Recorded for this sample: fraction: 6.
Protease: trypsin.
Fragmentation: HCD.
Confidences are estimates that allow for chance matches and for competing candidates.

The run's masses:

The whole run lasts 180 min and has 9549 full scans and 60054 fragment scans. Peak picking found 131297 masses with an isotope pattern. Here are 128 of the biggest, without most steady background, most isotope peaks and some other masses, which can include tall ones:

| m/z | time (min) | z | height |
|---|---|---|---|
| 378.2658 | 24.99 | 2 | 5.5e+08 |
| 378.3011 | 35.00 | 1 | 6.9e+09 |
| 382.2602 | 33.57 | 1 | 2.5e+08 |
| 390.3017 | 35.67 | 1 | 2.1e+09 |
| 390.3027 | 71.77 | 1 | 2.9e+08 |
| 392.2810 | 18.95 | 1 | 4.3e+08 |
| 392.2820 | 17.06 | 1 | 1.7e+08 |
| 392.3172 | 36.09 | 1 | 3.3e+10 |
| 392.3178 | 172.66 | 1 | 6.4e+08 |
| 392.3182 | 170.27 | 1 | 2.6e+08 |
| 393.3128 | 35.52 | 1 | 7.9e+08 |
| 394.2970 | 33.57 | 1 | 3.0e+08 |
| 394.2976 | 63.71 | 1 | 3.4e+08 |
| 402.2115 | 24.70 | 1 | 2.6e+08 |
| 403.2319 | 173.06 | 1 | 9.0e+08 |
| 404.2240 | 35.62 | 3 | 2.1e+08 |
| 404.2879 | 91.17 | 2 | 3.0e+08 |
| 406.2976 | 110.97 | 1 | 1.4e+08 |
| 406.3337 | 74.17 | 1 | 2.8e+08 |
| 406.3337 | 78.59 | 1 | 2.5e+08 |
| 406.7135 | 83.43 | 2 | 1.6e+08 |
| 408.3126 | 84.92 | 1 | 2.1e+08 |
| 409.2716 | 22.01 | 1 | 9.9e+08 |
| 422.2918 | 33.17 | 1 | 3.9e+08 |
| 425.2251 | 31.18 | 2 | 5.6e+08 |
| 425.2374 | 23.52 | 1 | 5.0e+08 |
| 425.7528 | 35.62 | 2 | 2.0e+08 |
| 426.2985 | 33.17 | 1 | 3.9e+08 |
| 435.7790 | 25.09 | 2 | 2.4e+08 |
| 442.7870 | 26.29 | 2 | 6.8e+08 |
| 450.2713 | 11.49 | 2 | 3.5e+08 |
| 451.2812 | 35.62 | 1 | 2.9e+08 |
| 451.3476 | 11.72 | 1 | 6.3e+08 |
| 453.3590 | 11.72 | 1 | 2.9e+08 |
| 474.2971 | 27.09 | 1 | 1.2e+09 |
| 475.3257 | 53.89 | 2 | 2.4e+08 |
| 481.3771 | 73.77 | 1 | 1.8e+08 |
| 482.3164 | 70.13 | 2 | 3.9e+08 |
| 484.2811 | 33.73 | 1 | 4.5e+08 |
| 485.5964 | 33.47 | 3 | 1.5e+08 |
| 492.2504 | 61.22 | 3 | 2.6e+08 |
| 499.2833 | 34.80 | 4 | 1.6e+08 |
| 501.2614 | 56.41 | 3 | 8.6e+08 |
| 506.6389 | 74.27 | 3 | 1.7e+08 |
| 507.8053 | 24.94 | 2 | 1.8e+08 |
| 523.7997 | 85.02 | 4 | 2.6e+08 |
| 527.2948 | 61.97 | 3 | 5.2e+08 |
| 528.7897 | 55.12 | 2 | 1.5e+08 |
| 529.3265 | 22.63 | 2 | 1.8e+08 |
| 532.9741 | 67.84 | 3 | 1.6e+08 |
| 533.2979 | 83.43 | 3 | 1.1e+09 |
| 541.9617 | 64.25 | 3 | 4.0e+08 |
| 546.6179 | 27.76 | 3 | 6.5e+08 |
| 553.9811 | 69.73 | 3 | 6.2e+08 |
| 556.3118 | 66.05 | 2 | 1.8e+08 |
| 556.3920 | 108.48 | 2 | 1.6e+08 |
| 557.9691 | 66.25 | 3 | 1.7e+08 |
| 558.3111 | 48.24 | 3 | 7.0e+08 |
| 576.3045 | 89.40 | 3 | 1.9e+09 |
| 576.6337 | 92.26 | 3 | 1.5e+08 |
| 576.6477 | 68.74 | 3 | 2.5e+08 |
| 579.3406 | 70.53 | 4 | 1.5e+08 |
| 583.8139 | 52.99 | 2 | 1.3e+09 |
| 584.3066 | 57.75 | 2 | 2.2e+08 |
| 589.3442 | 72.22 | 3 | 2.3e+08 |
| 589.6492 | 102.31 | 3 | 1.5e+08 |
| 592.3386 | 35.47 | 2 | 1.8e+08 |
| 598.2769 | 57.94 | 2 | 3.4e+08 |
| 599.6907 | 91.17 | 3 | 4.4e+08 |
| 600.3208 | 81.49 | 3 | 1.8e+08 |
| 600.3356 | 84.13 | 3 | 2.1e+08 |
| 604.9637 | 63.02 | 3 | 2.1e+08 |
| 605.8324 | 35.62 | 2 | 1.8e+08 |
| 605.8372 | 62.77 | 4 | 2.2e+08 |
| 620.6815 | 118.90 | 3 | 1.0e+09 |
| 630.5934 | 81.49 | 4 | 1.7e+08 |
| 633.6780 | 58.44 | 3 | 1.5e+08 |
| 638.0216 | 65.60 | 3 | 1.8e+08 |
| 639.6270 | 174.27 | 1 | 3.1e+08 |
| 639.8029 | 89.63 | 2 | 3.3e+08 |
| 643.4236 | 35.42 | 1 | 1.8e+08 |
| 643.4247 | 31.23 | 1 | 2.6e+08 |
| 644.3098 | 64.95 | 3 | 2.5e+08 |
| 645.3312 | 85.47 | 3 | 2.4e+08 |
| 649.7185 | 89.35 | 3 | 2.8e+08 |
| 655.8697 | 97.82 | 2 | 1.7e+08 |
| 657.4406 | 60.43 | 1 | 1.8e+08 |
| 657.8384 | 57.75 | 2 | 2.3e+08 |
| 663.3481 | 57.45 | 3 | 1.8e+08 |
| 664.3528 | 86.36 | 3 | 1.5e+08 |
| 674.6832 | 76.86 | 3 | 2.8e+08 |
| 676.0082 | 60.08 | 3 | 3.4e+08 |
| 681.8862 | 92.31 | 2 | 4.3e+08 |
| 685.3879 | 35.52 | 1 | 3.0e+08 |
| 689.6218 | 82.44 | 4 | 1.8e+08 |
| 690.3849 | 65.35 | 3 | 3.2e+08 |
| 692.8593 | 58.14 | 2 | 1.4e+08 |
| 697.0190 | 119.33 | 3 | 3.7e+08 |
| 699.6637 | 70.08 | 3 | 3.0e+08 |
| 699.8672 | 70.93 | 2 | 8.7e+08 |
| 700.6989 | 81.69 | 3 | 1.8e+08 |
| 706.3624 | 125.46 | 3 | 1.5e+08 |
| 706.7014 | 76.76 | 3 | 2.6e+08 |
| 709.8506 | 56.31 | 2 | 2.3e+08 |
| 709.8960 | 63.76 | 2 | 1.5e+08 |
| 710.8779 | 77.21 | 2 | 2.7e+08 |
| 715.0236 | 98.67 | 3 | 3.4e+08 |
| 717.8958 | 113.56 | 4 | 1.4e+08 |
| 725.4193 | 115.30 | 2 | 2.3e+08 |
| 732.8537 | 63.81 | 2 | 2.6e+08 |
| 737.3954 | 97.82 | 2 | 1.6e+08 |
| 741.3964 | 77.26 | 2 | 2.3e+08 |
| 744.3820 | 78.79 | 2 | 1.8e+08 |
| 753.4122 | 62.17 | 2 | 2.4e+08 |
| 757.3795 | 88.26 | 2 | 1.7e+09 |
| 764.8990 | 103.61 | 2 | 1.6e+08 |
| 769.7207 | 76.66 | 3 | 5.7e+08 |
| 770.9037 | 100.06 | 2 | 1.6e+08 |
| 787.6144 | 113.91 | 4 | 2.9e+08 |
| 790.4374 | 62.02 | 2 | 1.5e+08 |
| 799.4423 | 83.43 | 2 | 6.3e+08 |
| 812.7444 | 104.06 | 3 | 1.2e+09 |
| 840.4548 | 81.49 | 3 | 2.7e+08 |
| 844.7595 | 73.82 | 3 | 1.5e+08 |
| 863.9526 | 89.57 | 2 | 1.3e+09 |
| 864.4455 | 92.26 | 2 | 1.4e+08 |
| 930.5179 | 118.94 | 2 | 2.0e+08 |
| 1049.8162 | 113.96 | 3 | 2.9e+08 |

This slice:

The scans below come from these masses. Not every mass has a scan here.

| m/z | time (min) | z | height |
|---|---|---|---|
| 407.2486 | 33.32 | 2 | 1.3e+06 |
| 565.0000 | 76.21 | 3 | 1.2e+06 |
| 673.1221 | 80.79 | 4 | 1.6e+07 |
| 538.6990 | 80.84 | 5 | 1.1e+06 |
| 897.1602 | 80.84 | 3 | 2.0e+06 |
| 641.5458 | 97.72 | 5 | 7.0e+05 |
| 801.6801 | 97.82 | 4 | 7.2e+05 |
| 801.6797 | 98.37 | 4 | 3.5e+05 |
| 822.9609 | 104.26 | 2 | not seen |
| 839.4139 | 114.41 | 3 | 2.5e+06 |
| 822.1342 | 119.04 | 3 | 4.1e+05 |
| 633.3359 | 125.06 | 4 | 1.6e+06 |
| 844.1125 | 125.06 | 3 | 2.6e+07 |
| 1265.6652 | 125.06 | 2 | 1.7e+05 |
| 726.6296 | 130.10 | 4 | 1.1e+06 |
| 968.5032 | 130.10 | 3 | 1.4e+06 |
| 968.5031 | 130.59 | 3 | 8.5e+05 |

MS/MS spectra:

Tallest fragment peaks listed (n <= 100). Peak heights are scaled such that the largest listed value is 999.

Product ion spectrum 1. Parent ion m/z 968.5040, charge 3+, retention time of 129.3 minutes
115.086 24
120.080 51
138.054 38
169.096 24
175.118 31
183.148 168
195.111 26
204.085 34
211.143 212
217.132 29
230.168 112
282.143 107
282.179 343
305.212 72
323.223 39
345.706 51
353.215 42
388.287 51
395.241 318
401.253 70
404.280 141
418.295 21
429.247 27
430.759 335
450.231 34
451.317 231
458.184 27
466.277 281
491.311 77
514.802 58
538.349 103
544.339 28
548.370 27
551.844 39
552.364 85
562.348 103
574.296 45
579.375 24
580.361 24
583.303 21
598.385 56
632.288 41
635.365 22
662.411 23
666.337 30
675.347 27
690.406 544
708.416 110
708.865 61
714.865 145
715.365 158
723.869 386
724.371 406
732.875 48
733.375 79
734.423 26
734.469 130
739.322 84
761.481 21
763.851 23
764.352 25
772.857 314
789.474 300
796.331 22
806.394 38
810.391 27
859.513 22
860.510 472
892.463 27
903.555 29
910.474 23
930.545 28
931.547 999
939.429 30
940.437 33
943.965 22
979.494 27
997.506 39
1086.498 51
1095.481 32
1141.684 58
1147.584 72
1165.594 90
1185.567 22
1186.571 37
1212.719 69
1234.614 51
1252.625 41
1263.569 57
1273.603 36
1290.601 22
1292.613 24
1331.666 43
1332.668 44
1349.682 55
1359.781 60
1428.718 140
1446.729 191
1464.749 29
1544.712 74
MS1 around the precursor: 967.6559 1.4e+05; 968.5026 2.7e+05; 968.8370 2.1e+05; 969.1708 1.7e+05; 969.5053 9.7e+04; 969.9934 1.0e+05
Match: [TMTpro]-VSAQVAAPLAFPPSPASSDS[Phospho]STK[TMTpro]
Estimated probability: 0.60
Runners-up: [TMTpro]-VSAQVAAPLAFPPSPASSDSS[Phospho]TK[TMTpro], 0.35
The doubt is over which residue is modified.
Identified fragments under the best match: 120.080 -> immonium F, 169.096 -> int(AP), 183.148 -> int(PL-CO), 195.111 -> int(PP), 211.143 -> int(PL), 282.143 -> int(PPS), 282.179 -> int(APL), 305.212 -> tag ion, 353.215 -> int(AAPL), 404.280 -> b1, 429.247 -> int(PLAF), 450.231 -> int(PPSPA), 451.317 -> y1, 458.184 -> int(PASSD), 491.311 -> b2, 544.339 -> b3-H2O, 552.364 -> y2, 562.348 -> b3, 583.303 -> y9-H3PO4²⁺, 632.288 -> y9²⁺, 662.411 -> a4, 675.347 -> y11-H3PO4²⁺, 690.406 -> b4, 708.416 -> y4-H3PO4, 723.869 -> y12-H3PO4²⁺, 724.371 -> y12-H3PO4²⁺ isotope, 761.481 -> a5, 763.851 -> y12-H2O²⁺, 764.352 -> y12-H2O²⁺ isotope, 772.857 -> y12²⁺, 789.474 -> b5, 806.394 -> y4, 860.510 -> b6, 903.555 -> a7, 910.474 -> y6-H3PO4, 931.547 -> b7, 997.506 -> y7-H3PO4, 1095.481 -> y7, 1141.684 -> b9, 1165.594 -> y9-H3PO4, 1212.719 -> b10, 1252.625 -> y10-H3PO4, 1263.569 -> y9, 1349.682 -> y11-H3PO4, 1359.781 -> b11, 1446.729 -> y12-H3PO4, 1544.712 -> y12

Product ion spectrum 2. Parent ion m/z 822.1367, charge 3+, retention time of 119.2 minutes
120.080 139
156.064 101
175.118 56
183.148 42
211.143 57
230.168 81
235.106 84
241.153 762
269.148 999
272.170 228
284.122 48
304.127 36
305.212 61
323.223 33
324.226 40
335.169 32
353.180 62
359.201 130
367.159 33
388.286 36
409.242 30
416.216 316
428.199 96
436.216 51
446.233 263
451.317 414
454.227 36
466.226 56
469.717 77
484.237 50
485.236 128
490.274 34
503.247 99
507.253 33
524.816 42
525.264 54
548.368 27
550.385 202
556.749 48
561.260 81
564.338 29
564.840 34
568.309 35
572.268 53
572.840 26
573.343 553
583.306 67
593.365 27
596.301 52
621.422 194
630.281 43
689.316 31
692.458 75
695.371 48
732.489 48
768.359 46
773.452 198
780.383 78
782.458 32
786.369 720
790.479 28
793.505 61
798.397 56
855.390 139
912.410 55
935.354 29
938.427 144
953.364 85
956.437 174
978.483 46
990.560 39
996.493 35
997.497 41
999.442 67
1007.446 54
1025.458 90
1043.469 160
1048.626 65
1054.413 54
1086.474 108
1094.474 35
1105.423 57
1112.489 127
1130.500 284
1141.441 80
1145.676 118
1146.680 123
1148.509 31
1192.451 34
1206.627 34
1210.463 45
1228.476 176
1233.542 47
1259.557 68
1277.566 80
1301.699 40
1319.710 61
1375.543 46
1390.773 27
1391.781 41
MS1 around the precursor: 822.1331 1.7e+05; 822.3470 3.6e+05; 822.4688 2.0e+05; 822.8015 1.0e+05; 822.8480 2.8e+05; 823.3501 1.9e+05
Match: [TMTpro]-VVGS[Phospho]APTPLLPPSATAAVK[TMTpro]
Estimated probability: 0.95
Identified fragments: 305.212 -> tag ion, 324.226 -> int(PLL), 353.180 -> int(PPSA), 409.242 -> int(PTPL), 451.317 -> y1, 454.227 -> int(PPSAT), 524.816 -> y8²⁺, 525.264 -> int(PPSATA), 550.385 -> y2, 564.338 -> y9-H2O²⁺, 564.840 -> y9-H2O²⁺ isotope, 573.343 -> y9²⁺, 621.422 -> y3, 692.458 -> y4, 793.505 -> y5, 798.397 -> b5, 978.483 -> b7-H2O, 996.493 -> b7, 997.497 -> b7 isotope, 1048.626 -> y8, 1145.676 -> y9, 1146.680 -> y9 isotope, 1206.627 -> b9, 1301.699 -> b10-H2O, 1319.710 -> b10

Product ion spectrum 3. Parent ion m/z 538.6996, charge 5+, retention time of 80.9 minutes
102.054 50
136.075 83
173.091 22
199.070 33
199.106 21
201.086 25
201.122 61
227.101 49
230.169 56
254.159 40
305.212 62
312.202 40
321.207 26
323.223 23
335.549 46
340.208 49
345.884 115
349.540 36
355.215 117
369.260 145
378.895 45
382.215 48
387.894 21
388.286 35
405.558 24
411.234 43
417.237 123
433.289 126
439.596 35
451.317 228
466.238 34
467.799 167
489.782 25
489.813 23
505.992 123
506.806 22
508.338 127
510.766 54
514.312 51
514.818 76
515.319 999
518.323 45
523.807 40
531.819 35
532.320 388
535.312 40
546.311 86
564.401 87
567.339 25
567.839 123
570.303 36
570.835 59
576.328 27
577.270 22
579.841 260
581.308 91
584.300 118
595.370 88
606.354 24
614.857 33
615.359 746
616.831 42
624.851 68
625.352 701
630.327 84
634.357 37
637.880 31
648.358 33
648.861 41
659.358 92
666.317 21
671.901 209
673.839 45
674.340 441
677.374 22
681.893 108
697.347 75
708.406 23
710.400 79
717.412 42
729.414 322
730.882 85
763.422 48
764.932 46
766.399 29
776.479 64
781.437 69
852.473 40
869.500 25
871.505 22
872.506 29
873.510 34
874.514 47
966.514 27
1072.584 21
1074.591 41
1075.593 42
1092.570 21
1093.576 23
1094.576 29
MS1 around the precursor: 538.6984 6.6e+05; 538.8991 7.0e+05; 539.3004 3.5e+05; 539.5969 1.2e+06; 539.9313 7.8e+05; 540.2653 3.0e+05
Match: [TMTpro]-K[TMTpro]QS[Phospho]EADLAEPRPDLK[TMTpro]
Estimated probability: 0.99
Identified fragments: 102.054 -> immonium E, 173.091 -> int(EA-CO), 199.106 -> int(EP-CO), 201.086 -> int(EA), 227.101 -> int(EP), 254.159 -> int(PR), 305.212 -> tag ion, 369.260 -> b1²⁺, 433.289 -> b2²⁺, 451.317 -> y1, 466.238 -> int(PRPD), 467.799 -> b3-H3PO4²⁺, 506.806 -> y6-NH3²⁺, 515.319 -> y6²⁺, 532.320 -> b4-H3PO4²⁺, 564.401 -> y2, 567.839 -> b5-H3PO4²⁺, 570.835 -> y7-H2O²⁺, 579.841 -> y7²⁺, 581.308 -> b4²⁺, 606.354 -> y8-H2O²⁺, 615.359 -> y8²⁺, 616.831 -> b5²⁺, 625.352 -> b6-H3PO4²⁺, 671.901 -> y9²⁺, 674.340 -> b6²⁺, 681.893 -> b7-H3PO4²⁺, 717.412 -> b8-H3PO4²⁺, 729.414 -> y10²⁺, 730.882 -> b7²⁺, 764.932 -> y11²⁺, 766.399 -> b8²⁺, 776.479 -> y4

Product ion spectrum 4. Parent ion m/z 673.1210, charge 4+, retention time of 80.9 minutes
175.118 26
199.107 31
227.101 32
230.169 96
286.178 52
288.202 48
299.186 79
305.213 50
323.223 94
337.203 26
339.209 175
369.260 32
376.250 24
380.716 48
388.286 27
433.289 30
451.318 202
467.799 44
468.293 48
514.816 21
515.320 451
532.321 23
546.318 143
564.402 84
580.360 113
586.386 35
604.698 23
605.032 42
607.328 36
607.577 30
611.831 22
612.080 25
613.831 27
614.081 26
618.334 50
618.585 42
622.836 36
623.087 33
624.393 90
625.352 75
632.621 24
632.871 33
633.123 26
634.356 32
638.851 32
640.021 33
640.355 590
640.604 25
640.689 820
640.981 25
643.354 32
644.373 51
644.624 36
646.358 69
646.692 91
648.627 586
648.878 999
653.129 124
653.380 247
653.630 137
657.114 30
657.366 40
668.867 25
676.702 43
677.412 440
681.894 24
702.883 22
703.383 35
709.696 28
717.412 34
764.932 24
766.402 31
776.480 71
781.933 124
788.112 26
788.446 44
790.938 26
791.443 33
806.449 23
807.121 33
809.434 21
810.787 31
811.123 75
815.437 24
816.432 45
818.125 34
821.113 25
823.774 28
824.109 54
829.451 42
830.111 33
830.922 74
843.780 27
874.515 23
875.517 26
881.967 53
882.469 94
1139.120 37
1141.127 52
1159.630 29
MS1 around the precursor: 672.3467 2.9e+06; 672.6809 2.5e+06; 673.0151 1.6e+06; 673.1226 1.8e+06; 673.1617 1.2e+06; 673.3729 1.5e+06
The same neutral mass as scan 3, at another charge and at about the same time. The peaks in common include scan 3's b1²⁺, b2²⁺, b8²⁺, y1, y2, y4, y6²⁺ and y11²⁺.
Match: [TMTpro]-K[TMTpro]QS[Phospho]EADLAEPRPDLK[TMTpro]
Estimated probability: 0.99
Identified fragments: 305.213 -> tag ion, 369.260 -> b1²⁺, 433.289 -> b2²⁺, 451.318 -> y1, 467.799 -> b3-H3PO4²⁺, 515.320 -> y6²⁺, 532.321 -> b4-H3PO4²⁺, 564.402 -> y2, 625.352 -> b6-H3PO4²⁺, 648.627 -> precursor-H3PO4⁴⁺, 648.878 -> precursor-H3PO4⁴⁺ isotope, 668.867 -> precursor-NH3⁴⁺, 681.894 -> b7-H3PO4²⁺, 717.412 -> b8-H3PO4²⁺, 764.932 -> y11²⁺, 766.402 -> b8²⁺, 776.480 -> y4, 781.933 -> b9-H3PO4²⁺, 829.451 -> y12²⁺, 830.922 -> b9²⁺

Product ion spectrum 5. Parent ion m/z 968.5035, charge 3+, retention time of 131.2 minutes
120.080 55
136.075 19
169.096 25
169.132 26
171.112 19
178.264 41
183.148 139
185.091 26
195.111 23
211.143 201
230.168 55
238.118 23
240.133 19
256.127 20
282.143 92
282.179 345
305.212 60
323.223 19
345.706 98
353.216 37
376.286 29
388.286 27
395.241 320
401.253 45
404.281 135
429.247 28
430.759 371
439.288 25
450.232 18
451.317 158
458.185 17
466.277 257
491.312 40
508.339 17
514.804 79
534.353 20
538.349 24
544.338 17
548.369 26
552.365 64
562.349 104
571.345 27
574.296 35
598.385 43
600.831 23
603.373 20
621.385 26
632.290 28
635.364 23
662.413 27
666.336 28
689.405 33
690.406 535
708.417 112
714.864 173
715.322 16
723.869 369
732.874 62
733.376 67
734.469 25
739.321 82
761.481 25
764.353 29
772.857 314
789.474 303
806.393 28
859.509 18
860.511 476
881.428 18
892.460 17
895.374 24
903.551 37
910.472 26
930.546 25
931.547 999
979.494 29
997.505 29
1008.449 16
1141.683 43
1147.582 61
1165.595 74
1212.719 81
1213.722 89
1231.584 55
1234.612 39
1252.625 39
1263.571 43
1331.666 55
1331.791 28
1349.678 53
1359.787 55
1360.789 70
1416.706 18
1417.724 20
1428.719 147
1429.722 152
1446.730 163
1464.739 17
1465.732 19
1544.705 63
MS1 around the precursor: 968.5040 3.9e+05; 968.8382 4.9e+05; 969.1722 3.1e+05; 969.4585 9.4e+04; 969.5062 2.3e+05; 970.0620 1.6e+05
Match: [TMTpro]-VSAQVAAPLAFPPSPASSDSS[Phospho]TK[TMTpro]
Estimated probability: 0.50
Runners-up: [TMTpro]-VSAQVAAPLAFPPSPASSDS[Phospho]STK[TMTpro], 0.45
The doubt is over which residue is modified.
Identified fragments under the best match: 120.080 -> immonium F, 169.096 -> int(AP), 171.112 -> int(VA), 183.148 -> int(PL-CO), 185.091 -> int(PS), 195.111 -> int(PP), 211.143 -> int(PL), 238.118 -> int(SPA-H2O), 240.133 -> int(AAP), 256.127 -> int(SPA), 282.143 -> int(PPS), 282.179 -> int(APL), 305.212 -> tag ion, 353.216 -> int(AAPL), 376.286 -> a1, 404.281 -> b1, 429.247 -> int(PLAF), 450.232 -> int(PPSPA), 451.317 -> y1, 458.185 -> int(PASSD), 491.312 -> b2, 534.353 -> a3, 544.338 -> b3-H2O, 552.365 -> y2, 562.349 -> b3, 621.385 -> y3-H3PO4, 632.290 -> y9²⁺, 662.413 -> a4, 690.406 -> b4, 708.417 -> y4-H3PO4, 715.322 -> y11-H2O²⁺, 723.869 -> y12-H3PO4²⁺, 761.481 -> a5, 772.857 -> y12²⁺, 789.474 -> b5, 806.393 -> y4, 860.511 -> b6, 903.551 -> a7, 910.472 -> y6-H3PO4, 931.547 -> b7, 997.505 -> y7-H3PO4, 1008.449 -> y6, 1141.683 -> b9, 1165.595 -> y9-H3PO4, 1212.719 -> b10, 1213.722 -> b10 isotope, 1252.625 -> y10-H3PO4, 1263.571 -> y9, 1331.791 -> a11, 1349.678 -> y11-H3PO4, 1359.787 -> b11, 1360.789 -> b11 isotope, 1446.730 -> y12-H3PO4, 1544.705 -> y12

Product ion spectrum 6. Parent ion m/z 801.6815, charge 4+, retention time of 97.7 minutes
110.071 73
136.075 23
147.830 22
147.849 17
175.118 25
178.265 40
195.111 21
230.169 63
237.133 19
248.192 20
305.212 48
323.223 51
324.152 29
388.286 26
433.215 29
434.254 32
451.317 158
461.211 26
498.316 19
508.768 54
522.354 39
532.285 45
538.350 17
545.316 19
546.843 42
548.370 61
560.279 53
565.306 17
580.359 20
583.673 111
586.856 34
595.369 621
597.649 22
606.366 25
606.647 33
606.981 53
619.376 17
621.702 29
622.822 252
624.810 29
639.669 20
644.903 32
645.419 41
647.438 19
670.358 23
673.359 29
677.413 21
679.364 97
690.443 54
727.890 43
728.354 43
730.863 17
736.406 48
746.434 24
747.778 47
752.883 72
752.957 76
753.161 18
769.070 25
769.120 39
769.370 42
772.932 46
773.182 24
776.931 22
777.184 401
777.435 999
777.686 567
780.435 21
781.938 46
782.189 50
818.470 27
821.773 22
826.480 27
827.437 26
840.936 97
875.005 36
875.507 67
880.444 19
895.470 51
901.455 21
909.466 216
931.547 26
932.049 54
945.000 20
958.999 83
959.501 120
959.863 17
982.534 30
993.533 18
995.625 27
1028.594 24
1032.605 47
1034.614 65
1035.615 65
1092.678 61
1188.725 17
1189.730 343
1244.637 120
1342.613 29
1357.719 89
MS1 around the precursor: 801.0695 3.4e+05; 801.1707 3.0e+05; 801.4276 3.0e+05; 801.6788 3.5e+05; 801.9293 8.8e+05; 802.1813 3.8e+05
Match: [TMTpro]-ELS[Phospho]REDLDLPPEHVPPPPRPPK[TMTpro]
Estimated probability: 0.90
Identified fragments: 110.071 -> immonium H, 195.111 -> int(PP), 237.133 -> int(HV), 305.212 -> tag ion, 324.152 -> int(PPE), 434.254 -> b1, 451.317 -> y1, 461.211 -> int(PPEH), 498.316 -> y6²⁺, 508.768 -> b6-H3PO4²⁺, 545.316 -> int(PPPPR), 546.843 -> y7²⁺, 548.370 -> y2, 560.279 -> int(PPEHV), 565.306 -> b7-H3PO4²⁺, 583.673 -> y13³⁺, 586.856 -> y8-NH3²⁺, 595.369 -> y8²⁺, 622.822 -> b8-H3PO4²⁺, 644.903 -> y9²⁺, 645.419 -> y3, 679.364 -> b9-H3PO4²⁺, 727.890 -> b10-H3PO4²⁺, 728.354 -> b9²⁺, 777.184 -> precursor-H3PO4⁴⁺, 777.435 -> precursor-H3PO4⁴⁺ isotope, 777.686 -> precursor-H3PO4⁴⁺ 2nd isotope, 826.480 -> y12²⁺, 840.936 -> b12-H3PO4²⁺, 875.005 -> y13²⁺, 875.507 -> y13²⁺ isotope, 909.466 -> b13-H3PO4²⁺, 931.547 -> y14²⁺, 932.049 -> y14²⁺ isotope, 958.999 -> b14-H3PO4²⁺, 959.501 -> b14-H3PO4²⁺ isotope, 995.625 -> y6, 1092.678 -> y7, 1189.730 -> y8, 1244.637 -> b8-H3PO4, 1342.613 -> b8, 1357.719 -> b9-H3PO4

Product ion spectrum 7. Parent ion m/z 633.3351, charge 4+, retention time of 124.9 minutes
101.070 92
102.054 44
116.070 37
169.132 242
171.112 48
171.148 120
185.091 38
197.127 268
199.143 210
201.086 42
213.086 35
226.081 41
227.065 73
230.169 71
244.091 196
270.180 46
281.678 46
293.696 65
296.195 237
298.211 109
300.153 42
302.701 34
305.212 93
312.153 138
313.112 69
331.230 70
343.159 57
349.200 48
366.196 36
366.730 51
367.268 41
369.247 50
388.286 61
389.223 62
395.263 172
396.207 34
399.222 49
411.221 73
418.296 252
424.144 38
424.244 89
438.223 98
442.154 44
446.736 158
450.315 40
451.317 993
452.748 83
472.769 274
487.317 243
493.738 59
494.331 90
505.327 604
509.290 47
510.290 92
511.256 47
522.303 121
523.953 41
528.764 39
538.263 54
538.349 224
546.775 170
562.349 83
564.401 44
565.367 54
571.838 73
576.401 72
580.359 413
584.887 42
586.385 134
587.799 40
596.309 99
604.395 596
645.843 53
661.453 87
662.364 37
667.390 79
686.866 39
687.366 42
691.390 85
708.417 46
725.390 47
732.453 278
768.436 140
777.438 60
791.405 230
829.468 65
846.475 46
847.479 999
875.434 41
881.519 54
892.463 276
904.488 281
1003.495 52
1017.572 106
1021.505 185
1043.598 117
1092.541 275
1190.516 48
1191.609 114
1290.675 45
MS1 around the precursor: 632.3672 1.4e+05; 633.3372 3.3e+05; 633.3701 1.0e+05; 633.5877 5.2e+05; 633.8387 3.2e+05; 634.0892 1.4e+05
Match: [TMTpro]-LSVQDPVVVVAEDS[Phospho]QEK[TMTpro]
Estimated probability: 0.99
Identified fragments: 101.070 -> immonium Q, 102.054 -> immonium E, 169.132 -> int(PV-CO), 171.112 -> int(VA), 171.148 -> int(VV-CO), 185.091 -> int(DP-CO), 197.127 -> int(PV), 199.143 -> int(VV), 201.086 -> int(AE), 213.086 -> int(DP), 244.091 -> int(QD), 270.180 -> int(VVA), 281.678 -> y2-H2O²⁺, 296.195 -> int(PVV), 298.211 -> int(VVV), 300.153 -> int(VAE), 305.212 -> tag ion, 312.153 -> int(DPV), 343.159 -> int(VQD), 369.247 -> int(VVVA), 389.223 -> y4-H3PO4²⁺, 395.263 -> int(PVVV), 399.222 -> int(VVAE), 411.221 -> int(DPVV), 418.296 -> b1, 446.736 -> y5-H3PO4²⁺, 451.317 -> y1, 487.317 -> b2-H2O, 494.331 -> int(PVVVV), 505.327 -> b2, 511.256 -> y6-H3PO4²⁺, 546.775 -> y7-H3PO4²⁺, 562.349 -> y2-H2O, 565.367 -> int(PVVVVA), 576.401 -> a3, 580.359 -> y2, 586.385 -> b3-H2O, 596.309 -> y8-H3PO4²⁺, 604.395 -> b3, 645.843 -> y9-H3PO4²⁺, 691.390 -> y3-NH3, 708.417 -> y3, 732.453 -> b4, 777.438 -> y4-H3PO4, 829.468 -> b5-H2O, 847.479 -> b5, 892.463 -> y5-H3PO4, 1021.505 -> y6-H3PO4, 1043.598 -> b7, 1092.541 -> y7-H3PO4, 1190.516 -> y7, 1191.609 -> y8-H3PO4, 1290.675 -> y9-H3PO4

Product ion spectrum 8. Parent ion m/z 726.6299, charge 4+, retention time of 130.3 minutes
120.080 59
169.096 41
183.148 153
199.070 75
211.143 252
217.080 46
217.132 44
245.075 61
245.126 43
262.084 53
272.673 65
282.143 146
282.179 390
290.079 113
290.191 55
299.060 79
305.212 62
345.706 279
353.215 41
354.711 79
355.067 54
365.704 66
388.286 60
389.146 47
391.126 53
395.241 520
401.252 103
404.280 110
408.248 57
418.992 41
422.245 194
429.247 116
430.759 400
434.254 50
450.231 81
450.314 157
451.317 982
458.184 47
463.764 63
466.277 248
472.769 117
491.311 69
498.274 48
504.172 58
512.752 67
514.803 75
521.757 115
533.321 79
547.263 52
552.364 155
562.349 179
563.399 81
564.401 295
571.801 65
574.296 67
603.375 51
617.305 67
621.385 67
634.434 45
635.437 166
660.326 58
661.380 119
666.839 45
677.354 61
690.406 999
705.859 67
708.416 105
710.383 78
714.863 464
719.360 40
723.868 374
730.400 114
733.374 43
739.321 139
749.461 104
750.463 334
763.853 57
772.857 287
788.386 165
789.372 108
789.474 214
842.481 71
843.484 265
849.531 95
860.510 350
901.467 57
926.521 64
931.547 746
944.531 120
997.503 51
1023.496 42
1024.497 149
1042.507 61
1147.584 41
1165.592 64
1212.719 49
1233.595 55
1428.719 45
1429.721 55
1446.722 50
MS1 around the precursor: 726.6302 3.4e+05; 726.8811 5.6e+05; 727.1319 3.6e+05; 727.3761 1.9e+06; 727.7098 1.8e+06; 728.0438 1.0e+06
Match: [TMTpro]-VSAQVAAPLAFPPSPASSDSS[Phospho]TK[TMTpro]
Estimated probability: 0.95
Identified fragments: 120.080 -> immonium F, 169.096 -> int(AP), 183.148 -> int(PL-CO), 211.143 -> int(PL), 217.132 -> int(FP-CO), 245.126 -> int(FP), 282.143 -> int(PPS), 282.179 -> int(APL), 305.212 -> tag ion, 353.215 -> int(AAPL), 354.711 -> y4-H3PO4²⁺, 404.280 -> b1, 429.247 -> int(PLAF), 450.231 -> int(PPSPA), 451.317 -> y1, 458.184 -> int(PASSD), 491.311 -> b2, 552.364 -> y2, 562.349 -> b3, 621.385 -> y3-H3PO4, 690.406 -> b4, 708.416 -> y4-H3PO4, 719.360 -> y3, 723.868 -> y12-H3PO4²⁺, 763.853 -> y12-H2O²⁺, 772.857 -> y12²⁺, 788.386 -> y4-H2O, 789.372 -> y4-NH3, 789.474 -> b5, 843.484 -> b6-NH3, 860.510 -> b6, 931.547 -> b7, 997.503 -> y7-H3PO4, 1165.592 -> y9-H3PO4, 1212.719 -> b10, 1446.722 -> y12-H3PO4

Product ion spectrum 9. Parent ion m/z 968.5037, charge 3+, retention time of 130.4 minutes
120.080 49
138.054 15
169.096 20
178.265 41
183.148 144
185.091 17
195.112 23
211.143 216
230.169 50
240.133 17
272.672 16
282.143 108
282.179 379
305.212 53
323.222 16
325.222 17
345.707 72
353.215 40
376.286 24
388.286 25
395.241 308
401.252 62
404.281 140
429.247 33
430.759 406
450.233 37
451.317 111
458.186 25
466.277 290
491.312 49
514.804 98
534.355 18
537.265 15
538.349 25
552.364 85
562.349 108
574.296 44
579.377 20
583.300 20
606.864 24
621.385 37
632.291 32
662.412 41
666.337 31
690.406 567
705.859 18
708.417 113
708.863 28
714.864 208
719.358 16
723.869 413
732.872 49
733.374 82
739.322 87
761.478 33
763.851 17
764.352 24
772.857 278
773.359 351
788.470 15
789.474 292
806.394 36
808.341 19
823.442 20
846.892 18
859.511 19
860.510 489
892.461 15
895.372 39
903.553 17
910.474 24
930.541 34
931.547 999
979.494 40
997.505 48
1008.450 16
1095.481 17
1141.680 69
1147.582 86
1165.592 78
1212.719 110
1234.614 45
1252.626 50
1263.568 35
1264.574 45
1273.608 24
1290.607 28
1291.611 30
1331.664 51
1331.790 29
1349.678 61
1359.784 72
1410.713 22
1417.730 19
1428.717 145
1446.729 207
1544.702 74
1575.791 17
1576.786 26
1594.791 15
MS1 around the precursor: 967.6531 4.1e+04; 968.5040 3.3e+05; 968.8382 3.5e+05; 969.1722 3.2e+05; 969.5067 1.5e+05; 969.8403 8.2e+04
The same neutral mass as scan 8, in a different charge state and at about the same time. The peaks in common include scan 8's b5, b6, b7, b10, y1, y2, y3 and y12²⁺.
Match: [TMTpro]-VSAQVAAPLAFPPSPASSDSS[Phospho]TK[TMTpro]
Estimated probability: 0.90
Runners-up: [TMTpro]-VSAQVAAPLAFPPSPASSDS[Phospho]STK[TMTpro], 0.05
The doubt is over which residue is modified.
Identified fragments under the best match: 120.080 -> immonium F, 169.096 -> int(AP), 183.148 -> int(PL-CO), 185.091 -> int(PS), 195.112 -> int(PP), 211.143 -> int(PL), 240.133 -> int(AAP), 282.143 -> int(PPS), 282.179 -> int(APL), 305.212 -> tag ion, 353.215 -> int(AAPL), 376.286 -> a1, 404.281 -> b1, 429.247 -> int(PLAF), 450.233 -> int(PPSPA), 451.317 -> y1, 458.186 -> int(PASSD), 491.312 -> b2, 534.355 -> a3, 537.265 -> int(PPSPAS), 552.364 -> y2, 562.349 -> b3, 583.300 -> y9-H3PO4²⁺, 621.385 -> y3-H3PO4, 632.291 -> y9²⁺, 662.412 -> a4, 690.406 -> b4, 708.417 -> y4-H3PO4, 719.358 -> y3, 723.869 -> y12-H3PO4²⁺, 761.478 -> a5, 763.851 -> y12-H2O²⁺, 764.352 -> y12-H2O²⁺ isotope, 772.857 -> y12²⁺, 773.359 -> y12²⁺ isotope, 789.474 -> b5, 806.394 -> y4, 823.442 -> y5-H3PO4, 860.510 -> b6, 903.553 -> a7, 910.474 -> y6-H3PO4, 931.547 -> b7, 997.505 -> y7-H3PO4, 1008.450 -> y6, 1095.481 -> y7, 1141.680 -> b9, 1165.592 -> y9-H3PO4, 1212.719 -> b10, 1252.626 -> y10-H3PO4, 1263.568 -> y9, 1264.574 -> y9 isotope, 1331.790 -> a11, 1349.678 -> y11-H3PO4, 1359.784 -> b11, 1446.729 -> y12-H3PO4, 1544.702 -> y12

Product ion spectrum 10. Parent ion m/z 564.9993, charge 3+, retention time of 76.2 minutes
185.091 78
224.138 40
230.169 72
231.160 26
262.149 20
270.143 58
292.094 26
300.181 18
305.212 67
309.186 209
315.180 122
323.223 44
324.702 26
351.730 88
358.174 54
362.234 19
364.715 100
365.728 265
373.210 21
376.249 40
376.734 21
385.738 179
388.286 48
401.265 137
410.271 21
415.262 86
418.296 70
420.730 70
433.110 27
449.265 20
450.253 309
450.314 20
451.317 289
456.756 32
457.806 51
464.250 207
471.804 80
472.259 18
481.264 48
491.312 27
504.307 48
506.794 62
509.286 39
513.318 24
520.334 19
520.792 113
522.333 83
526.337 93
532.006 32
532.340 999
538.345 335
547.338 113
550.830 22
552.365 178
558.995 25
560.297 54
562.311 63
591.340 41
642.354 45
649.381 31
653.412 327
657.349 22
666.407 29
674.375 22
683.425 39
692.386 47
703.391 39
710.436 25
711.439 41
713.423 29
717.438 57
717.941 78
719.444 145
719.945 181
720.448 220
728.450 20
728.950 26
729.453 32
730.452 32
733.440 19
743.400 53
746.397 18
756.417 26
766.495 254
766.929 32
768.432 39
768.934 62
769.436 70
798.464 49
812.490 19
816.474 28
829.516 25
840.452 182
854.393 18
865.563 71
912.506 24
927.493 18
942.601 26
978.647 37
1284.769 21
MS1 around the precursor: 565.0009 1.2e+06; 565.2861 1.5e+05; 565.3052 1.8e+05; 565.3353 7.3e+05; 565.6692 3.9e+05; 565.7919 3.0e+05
Match: [TMTpro]-RSS[Phospho]LVITTK[TMTpro]
Estimated probability: 0.75
Runners-up: [TMTpro]-RS[Phospho]SLVITTK[TMTpro], 0.20
The doubt is over which residue is modified.
Identified fragments under the best match: 231.160 -> b1²⁺, 305.212 -> tag ion, 309.186 -> b3-H3PO4²⁺, 358.174 -> b3²⁺, 365.728 -> b4-H3PO4²⁺, 415.262 -> b5-H3PO4²⁺, 451.317 -> y1, 464.250 -> b5²⁺, 471.804 -> b6-H3PO4²⁺, 520.792 -> b6²⁺, 532.340 -> precursor-H3PO4³⁺, 552.365 -> y2, 558.995 -> precursor-H2O³⁺, 562.311 -> b7-H2O²⁺, 653.412 -> y3, 730.452 -> b4-H3PO4, 766.495 -> y4, 829.516 -> b5-H3PO4, 865.563 -> y5, 927.493 -> b5, 942.601 -> b6-H3PO4, 978.647 -> y6

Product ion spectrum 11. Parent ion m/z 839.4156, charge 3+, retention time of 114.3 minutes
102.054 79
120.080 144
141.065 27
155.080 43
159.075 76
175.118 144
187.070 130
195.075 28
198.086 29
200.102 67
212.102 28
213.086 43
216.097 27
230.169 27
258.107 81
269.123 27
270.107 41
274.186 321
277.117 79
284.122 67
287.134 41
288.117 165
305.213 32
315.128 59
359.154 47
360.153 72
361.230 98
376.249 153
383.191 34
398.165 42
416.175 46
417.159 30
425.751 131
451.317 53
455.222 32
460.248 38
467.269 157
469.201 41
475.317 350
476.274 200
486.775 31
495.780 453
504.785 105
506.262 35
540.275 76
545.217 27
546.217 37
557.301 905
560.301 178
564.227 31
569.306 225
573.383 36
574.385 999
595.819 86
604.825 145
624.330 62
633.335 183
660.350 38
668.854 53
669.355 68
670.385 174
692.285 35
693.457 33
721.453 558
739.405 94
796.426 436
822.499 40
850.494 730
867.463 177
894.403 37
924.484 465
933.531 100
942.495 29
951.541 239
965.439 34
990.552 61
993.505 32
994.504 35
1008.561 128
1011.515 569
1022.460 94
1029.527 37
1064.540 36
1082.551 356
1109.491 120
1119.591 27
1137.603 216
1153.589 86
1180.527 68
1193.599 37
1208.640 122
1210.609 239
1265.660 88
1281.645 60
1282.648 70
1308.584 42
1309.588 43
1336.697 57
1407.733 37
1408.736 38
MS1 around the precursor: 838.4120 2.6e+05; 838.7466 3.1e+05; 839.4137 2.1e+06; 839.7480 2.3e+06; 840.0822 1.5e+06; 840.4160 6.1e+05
Match: [TMTpro]-AVVFETGEAGAASGAGS[Phospho]LPGEVR
Estimated probability: 0.99
Identified fragments: 102.054 -> immonium E, 120.080 -> immonium F, 141.065 -> int(TG-H2O), 155.080 -> int(PG), 159.075 -> int(TG), 175.118 -> y1, 187.070 -> int(GE), 198.086 -> int(ASG-H2O), 200.102 -> int(AGA), 216.097 -> int(ASG), 258.107 -> int(GEA), 270.107 -> int(ETG-H2O), 274.186 -> y2, 277.117 -> int(FE), 284.122 -> int(PGE), 287.134 -> int(GAAS), 288.117 -> int(ETG), 305.213 -> tag ion, 315.128 -> int(GEAG), 359.154 -> int(TGEA), 376.249 -> b1, 383.191 -> int(PGEV), 417.159 -> int(ETGE), 460.248 -> y4, 475.317 -> b2, 506.262 -> y11-H3PO4²⁺, 540.275 -> y5-NH3, 557.301 -> y5, 574.385 -> b3, 670.385 -> y6, 693.457 -> a4, 721.453 -> b4, 739.405 -> y7-H3PO4, 796.426 -> y8-H3PO4, 822.499 -> a5, 850.494 -> b5, 867.463 -> y9-H3PO4, 894.403 -> y8, 924.484 -> y10-H3PO4, 933.531 -> b6-H2O, 951.541 -> b6, 965.439 -> y9, 990.552 -> b7-H2O, 1008.561 -> b7, 1011.515 -> y11-H3PO4, 1022.460 -> y10, 1082.551 -> y12-H3PO4, 1109.491 -> y11, 1119.591 -> b8-H2O, 1137.603 -> b8, 1153.589 -> y13-H3PO4, 1180.527 -> y12, 1208.640 -> b9, 1210.609 -> y14-H3PO4, 1265.660 -> b10, 1281.645 -> y15-H3PO4, 1282.648 -> y15-H3PO4 isotope, 1308.584 -> y14, 1309.588 -> y14 isotope, 1336.697 -> b11, 1407.733 -> b12, 1408.736 -> b12 isotope

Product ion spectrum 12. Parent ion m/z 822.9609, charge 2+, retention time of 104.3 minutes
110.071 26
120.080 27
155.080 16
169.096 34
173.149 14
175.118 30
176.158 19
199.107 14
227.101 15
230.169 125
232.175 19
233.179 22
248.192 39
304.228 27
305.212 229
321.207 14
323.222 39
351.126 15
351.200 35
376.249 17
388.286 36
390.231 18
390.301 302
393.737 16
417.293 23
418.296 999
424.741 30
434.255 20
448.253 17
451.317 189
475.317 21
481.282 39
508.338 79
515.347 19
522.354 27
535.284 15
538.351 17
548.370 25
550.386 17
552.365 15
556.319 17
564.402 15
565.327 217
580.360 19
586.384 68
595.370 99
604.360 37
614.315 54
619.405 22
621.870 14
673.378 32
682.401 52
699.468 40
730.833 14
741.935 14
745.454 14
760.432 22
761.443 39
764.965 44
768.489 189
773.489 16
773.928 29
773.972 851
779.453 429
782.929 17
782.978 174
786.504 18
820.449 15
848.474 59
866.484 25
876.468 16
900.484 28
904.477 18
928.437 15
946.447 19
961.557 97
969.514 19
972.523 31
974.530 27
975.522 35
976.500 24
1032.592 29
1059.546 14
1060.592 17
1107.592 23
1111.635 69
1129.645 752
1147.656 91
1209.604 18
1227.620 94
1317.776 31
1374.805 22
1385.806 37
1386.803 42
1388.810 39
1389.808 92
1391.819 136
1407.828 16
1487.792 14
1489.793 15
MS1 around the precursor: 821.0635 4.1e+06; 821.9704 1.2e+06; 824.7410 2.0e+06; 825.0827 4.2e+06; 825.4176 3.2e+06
Match: [TMTpro]-IPALS[Phospho]PSSGK[TMTpro]
Estimated probability: 0.99
Identified fragments: 169.096 -> int(PA), 305.212 -> tag ion, 390.231 -> y5²⁺, 390.301 -> a1, 418.296 -> b1, 424.741 -> y6-H3PO4²⁺, 451.317 -> y1, 481.282 -> y7-H3PO4²⁺, 508.338 -> y2, 515.347 -> b2, 565.327 -> y9-H3PO4²⁺, 586.384 -> b3, 595.370 -> y3, 614.315 -> y9²⁺, 682.401 -> y4, 699.468 -> b4, 761.443 -> y5-H2O, 768.489 -> b5-H3PO4, 773.972 -> precursor-H3PO4²⁺, 779.453 -> y5, 848.474 -> y6-H3PO4, 928.437 -> y6-H2O, 946.447 -> y6, 961.557 -> y7-H3PO4, 1032.592 -> y8-H3PO4, 1129.645 -> y9-H3PO4, 1209.604 -> y9-H2O, 1227.620 -> y9

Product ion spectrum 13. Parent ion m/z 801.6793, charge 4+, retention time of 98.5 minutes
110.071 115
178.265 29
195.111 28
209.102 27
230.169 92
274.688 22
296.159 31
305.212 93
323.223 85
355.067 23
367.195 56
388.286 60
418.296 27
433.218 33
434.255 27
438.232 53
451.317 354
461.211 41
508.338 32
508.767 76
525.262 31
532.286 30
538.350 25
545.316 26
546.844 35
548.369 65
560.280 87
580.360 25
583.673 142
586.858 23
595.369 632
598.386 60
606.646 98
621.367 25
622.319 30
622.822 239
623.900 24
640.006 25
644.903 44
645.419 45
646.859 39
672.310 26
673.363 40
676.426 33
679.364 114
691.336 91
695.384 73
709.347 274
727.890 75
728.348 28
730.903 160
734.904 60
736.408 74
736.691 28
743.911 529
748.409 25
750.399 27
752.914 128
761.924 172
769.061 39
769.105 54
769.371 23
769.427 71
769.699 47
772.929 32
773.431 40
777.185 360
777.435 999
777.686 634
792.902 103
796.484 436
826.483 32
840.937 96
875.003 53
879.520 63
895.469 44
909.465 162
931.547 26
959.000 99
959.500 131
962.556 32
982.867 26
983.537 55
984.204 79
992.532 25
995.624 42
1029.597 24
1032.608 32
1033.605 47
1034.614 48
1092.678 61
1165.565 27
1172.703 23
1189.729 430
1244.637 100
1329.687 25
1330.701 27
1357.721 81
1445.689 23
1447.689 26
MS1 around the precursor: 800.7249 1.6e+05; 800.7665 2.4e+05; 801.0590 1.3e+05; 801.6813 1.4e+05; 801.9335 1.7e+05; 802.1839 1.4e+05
The same precursor as scan 6. The peaks in common include scan 6's y7²⁺, y8, y8²⁺, y9²⁺, y12²⁺, y13²⁺, y13³⁺ and y14²⁺.
Match: [TMTpro]-ELS[Phospho]REDLDLPPEHVPPPPRPPK[TMTpro]
Estimated probability: 0.90
Identified fragments: 110.071 -> immonium H, 274.688 -> y2²⁺, 305.212 -> tag ion, 434.255 -> b1, 451.317 -> y1, 461.211 -> int(PPEH), 508.767 -> b6-H3PO4²⁺, 545.316 -> int(PPPPR), 546.844 -> y7²⁺, 548.369 -> y2, 560.280 -> int(PPEHV), 583.673 -> y13³⁺, 586.858 -> y8-NH3²⁺, 595.369 -> y8²⁺, 621.367 -> y14³⁺, 622.822 -> b8-H3PO4²⁺, 644.903 -> y9²⁺, 645.419 -> y3, 679.364 -> b9-H3PO4²⁺, 727.890 -> b10-H3PO4²⁺, 728.348 -> b9²⁺, 777.185 -> precursor-H3PO4⁴⁺, 777.435 -> precursor-H3PO4⁴⁺ isotope, 777.686 -> precursor-H3PO4⁴⁺ 2nd isotope, 826.483 -> y12²⁺, 840.937 -> b12-H3PO4²⁺, 875.003 -> y13²⁺, 909.465 -> b13-H3PO4²⁺, 931.547 -> y14²⁺, 959.000 -> b14-H3PO4²⁺, 959.500 -> b14-H3PO4²⁺ isotope, 995.624 -> y6, 1092.678 -> y7, 1172.703 -> y8-NH3, 1189.729 -> y8, 1244.637 -> b8-H3PO4, 1357.721 -> b9-H3PO4

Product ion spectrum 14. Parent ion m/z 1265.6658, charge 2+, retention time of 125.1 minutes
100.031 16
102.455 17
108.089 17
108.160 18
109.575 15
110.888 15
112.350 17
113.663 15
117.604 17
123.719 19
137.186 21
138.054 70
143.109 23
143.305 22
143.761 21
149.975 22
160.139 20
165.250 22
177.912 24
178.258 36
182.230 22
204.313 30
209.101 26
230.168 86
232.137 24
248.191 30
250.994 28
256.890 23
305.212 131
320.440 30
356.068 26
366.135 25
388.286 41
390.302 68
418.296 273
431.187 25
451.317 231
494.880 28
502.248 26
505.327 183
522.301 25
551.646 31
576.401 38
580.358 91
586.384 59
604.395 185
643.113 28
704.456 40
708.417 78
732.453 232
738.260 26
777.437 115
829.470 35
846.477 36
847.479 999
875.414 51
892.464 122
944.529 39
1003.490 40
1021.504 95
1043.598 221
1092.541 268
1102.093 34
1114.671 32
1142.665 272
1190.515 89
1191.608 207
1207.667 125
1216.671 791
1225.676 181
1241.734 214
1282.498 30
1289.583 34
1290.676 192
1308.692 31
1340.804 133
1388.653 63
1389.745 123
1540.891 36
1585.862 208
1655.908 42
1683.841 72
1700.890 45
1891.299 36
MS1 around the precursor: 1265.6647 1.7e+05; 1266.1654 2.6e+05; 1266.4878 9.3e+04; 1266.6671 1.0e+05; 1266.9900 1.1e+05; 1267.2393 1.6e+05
The same neutral mass as scan 7, in a different charge state and at about the same time. Shared peaks include scan 7's b3, b4, b5, b7, y1, y2, y3 and y7.
Match: [TMTpro]-LSVQDPVVVVAEDS[Phospho]QEK[TMTpro]
Estimated probability: 0.99
Identified fragments: 305.212 -> tag ion, 390.302 -> a1, 418.296 -> b1, 451.317 -> y1, 505.327 -> b2, 576.401 -> a3, 580.358 -> y2, 586.384 -> b3-H2O, 604.395 -> b3, 704.456 -> a4, 708.417 -> y3, 732.453 -> b4, 777.437 -> y4-H3PO4, 829.470 -> b5-H2O, 847.479 -> b5, 875.414 -> y4, 892.464 -> y5-H3PO4, 944.529 -> b6, 1021.504 -> y6-H3PO4, 1043.598 -> b7, 1092.541 -> y7-H3PO4, 1114.671 -> a8, 1142.665 -> b8, 1190.515 -> y7, 1191.608 -> y8-H3PO4, 1216.671 -> precursor-H3PO4²⁺, 1241.734 -> b9, 1289.583 -> y8, 1290.676 -> y9-H3PO4, 1340.804 -> b10, 1388.653 -> y9, 1389.745 -> y10-H3PO4, 1540.891 -> b12, 1585.862 -> y12-H3PO4, 1655.908 -> b13, 1683.841 -> y12, 1700.890 -> y13-H3PO4

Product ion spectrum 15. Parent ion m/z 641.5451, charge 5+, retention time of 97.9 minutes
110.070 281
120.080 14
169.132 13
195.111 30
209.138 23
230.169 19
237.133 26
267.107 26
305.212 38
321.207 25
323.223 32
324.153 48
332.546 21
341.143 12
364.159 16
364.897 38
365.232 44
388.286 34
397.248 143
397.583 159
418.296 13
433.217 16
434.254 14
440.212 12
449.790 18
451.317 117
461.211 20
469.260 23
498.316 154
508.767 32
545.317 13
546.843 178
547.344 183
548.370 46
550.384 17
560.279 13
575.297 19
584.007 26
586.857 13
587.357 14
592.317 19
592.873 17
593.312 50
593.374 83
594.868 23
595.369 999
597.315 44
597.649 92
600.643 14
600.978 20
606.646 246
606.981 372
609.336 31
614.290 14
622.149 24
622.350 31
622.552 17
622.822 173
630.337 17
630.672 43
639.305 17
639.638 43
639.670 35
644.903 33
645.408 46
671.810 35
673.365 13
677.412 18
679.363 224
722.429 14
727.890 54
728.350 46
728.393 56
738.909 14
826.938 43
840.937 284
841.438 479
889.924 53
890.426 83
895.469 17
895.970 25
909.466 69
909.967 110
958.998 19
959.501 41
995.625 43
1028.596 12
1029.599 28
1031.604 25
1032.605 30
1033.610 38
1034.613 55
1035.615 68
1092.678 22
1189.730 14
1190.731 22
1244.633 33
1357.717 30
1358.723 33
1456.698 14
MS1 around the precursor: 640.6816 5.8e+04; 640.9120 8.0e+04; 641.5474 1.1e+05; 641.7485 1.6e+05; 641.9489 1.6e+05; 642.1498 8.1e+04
The same neutral mass as scan 13, at another charge. Recurring here: scan 13's y1, y2, y6, y7, y7²⁺, y8, y8²⁺ and y9²⁺.
Match: [TMTpro]-ELS[Phospho]REDLDLPPEHVPPPPRPPK[TMTpro]
Estimated probability: 0.90
Identified fragments: 110.070 -> immonium H, 195.111 -> int(PP), 209.138 -> int(HV-CO), 237.133 -> int(HV), 267.107 -> int(EH), 305.212 -> tag ion, 324.153 -> int(PPE), 332.546 -> y6³⁺, 364.159 -> int(PEH), 364.897 -> y7³⁺, 365.232 -> y7³⁺ isotope, 397.248 -> y8³⁺, 397.583 -> y8³⁺ isotope, 434.254 -> b1, 449.790 -> y5²⁺, 451.317 -> y1, 461.211 -> int(PPEH), 498.316 -> y6²⁺, 508.767 -> b6-H3PO4²⁺, 545.317 -> int(PPPPR), 546.843 -> y7²⁺, 547.344 -> y7²⁺ isotope, 548.370 -> y2, 560.279 -> int(PPEHV), 586.857 -> y8-NH3²⁺, 587.357 -> y8-NH3²⁺ isotope, 595.369 -> y8²⁺, 622.822 -> b8-H3PO4²⁺, 639.305 -> b13³⁺, 644.903 -> y9²⁺, 645.408 -> y9²⁺ isotope, 671.810 -> b8²⁺, 679.363 -> b9-H3PO4²⁺, 727.890 -> b10-H3PO4²⁺, 728.350 -> b9²⁺, 728.393 -> b10-H3PO4²⁺ isotope, 840.937 -> b12-H3PO4²⁺, 841.438 -> b12-H3PO4²⁺ isotope, 889.924 -> b12²⁺, 890.426 -> b12²⁺ isotope, 909.466 -> b13-H3PO4²⁺, 909.967 -> b13-H3PO4²⁺ isotope, 958.998 -> b14-H3PO4²⁺, 959.501 -> b14-H3PO4²⁺ isotope, 995.625 -> y6, 1092.678 -> y7, 1189.730 -> y8, 1244.633 -> b8-H3PO4, 1357.717 -> b9-H3PO4, 1358.723 -> b9-H3PO4 isotope

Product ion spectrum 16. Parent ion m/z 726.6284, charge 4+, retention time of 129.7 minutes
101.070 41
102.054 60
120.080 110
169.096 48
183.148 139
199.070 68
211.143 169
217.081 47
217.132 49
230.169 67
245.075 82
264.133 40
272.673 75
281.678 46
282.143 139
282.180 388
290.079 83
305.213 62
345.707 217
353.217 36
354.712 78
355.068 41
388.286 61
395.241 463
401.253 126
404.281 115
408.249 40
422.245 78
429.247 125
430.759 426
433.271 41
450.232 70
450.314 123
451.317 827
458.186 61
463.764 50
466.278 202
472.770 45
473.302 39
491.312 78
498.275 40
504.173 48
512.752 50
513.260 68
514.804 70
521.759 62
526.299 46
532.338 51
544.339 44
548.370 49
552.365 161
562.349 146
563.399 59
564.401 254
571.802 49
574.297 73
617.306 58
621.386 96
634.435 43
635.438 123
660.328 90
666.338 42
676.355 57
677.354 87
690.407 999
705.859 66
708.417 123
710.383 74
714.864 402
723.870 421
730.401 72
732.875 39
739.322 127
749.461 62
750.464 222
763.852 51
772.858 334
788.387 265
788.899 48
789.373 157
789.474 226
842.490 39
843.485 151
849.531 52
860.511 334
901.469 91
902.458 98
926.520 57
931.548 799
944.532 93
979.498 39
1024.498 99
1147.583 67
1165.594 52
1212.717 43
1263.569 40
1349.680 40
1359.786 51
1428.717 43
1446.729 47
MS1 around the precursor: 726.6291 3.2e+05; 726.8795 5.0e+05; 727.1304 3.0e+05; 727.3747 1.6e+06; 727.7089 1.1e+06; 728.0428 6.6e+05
The same neutral mass as scan 9, in a different charge state. Shared peaks include that scan's b6, b7, b10, b11, y1, y2, y9 and y12²⁺.
Match: [TMTpro]-VSAQVAAPLAFPPSPASSDSS[Phospho]TK[TMTpro]
Estimated probability: 0.80
Runners-up: [TMTpro]-VSAQVAAPLAFPPSPASSDS[Phospho]STK[TMTpro], 0.15
The doubt is over which residue is modified.
Identified fragments under the best match: 101.070 -> immonium Q, 120.080 -> immonium F, 169.096 -> int(AP), 183.148 -> int(PL-CO), 211.143 -> int(PL), 264.133 -> int(PPS-H2O), 282.143 -> int(PPS), 282.180 -> int(APL), 305.213 -> tag ion, 353.217 -> int(AAPL), 354.712 -> y4-H3PO4²⁺, 404.281 -> b1, 429.247 -> int(PLAF), 450.232 -> int(PPSPA), 451.317 -> y1, 458.186 -> int(PASSD), 473.302 -> b2-H2O, 491.312 -> b2, 526.299 -> int(PLAFP), 544.339 -> b3-H2O, 552.365 -> y2, 562.349 -> b3, 621.386 -> y3-H3PO4, 690.407 -> b4, 708.417 -> y4-H3PO4, 723.870 -> y12-H3PO4²⁺, 763.852 -> y12-H2O²⁺, 772.858 -> y12²⁺, 788.387 -> y4-H2O, 789.373 -> y4-NH3, 789.474 -> b5, 843.485 -> b6-NH3, 860.511 -> b6, 931.548 -> b7, 1165.594 -> y9-H3PO4, 1212.717 -> b10, 1263.569 -> y9, 1349.680 -> y11-H3PO4, 1359.786 -> b11, 1446.729 -> y12-H3PO4

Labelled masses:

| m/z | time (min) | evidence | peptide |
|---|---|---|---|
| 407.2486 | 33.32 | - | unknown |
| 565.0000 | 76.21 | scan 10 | [TMTpro]-RSS[Phospho]LVITTK[TMTpro] (site uncertain) |
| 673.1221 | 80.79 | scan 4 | [TMTpro]-K[TMTpro]QS[Phospho]EADLAEPRPDLK[TMTpro] |
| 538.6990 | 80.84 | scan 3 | [TMTpro]-K[TMTpro]QS[Phospho]EADLAEPRPDLK[TMTpro] |
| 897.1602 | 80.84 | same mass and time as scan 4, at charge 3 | [TMTpro]-K[TMTpro]QS[Phospho]EADLAEPRPDLK[TMTpro] |
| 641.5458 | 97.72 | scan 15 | [TMTpro]-ELS[Phospho]REDLDLPPEHVPPPPRPPK[TMTpro] |
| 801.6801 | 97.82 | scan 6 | [TMTpro]-ELS[Phospho]REDLDLPPEHVPPPPRPPK[TMTpro] |
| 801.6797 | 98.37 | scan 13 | [TMTpro]-ELS[Phospho]REDLDLPPEHVPPPPRPPK[TMTpro] |
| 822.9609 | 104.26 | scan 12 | [TMTpro]-IPALS[Phospho]PSSGK[TMTpro] |
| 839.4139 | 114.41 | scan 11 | [TMTpro]-AVVFETGEAGAASGAGS[Phospho]LPGEVR |
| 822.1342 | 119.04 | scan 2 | [TMTpro]-VVGS[Phospho]APTPLLPPSATAAVK[TMTpro] |
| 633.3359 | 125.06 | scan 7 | [TMTpro]-LSVQDPVVVVAEDS[Phospho]QEK[TMTpro] |
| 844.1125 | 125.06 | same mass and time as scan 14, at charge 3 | [TMTpro]-LSVQDPVVVVAEDS[Phospho]QEK[TMTpro] |
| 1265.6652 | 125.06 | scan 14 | [TMTpro]-LSVQDPVVVVAEDS[Phospho]QEK[TMTpro] |
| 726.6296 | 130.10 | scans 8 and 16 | [TMTpro]-VSAQVAAPLAFPPSPASSDSS[Phospho]TK[TMTpro] |
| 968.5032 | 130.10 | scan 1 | [TMTpro]-VSAQVAAPLAFPPSPASSDS[Phospho]STK[TMTpro] (site uncertain) |
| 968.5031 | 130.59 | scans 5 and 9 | [TMTpro]-VSAQVAAPLAFPPSPASSDSS[Phospho]TK[TMTpro] (site uncertain) |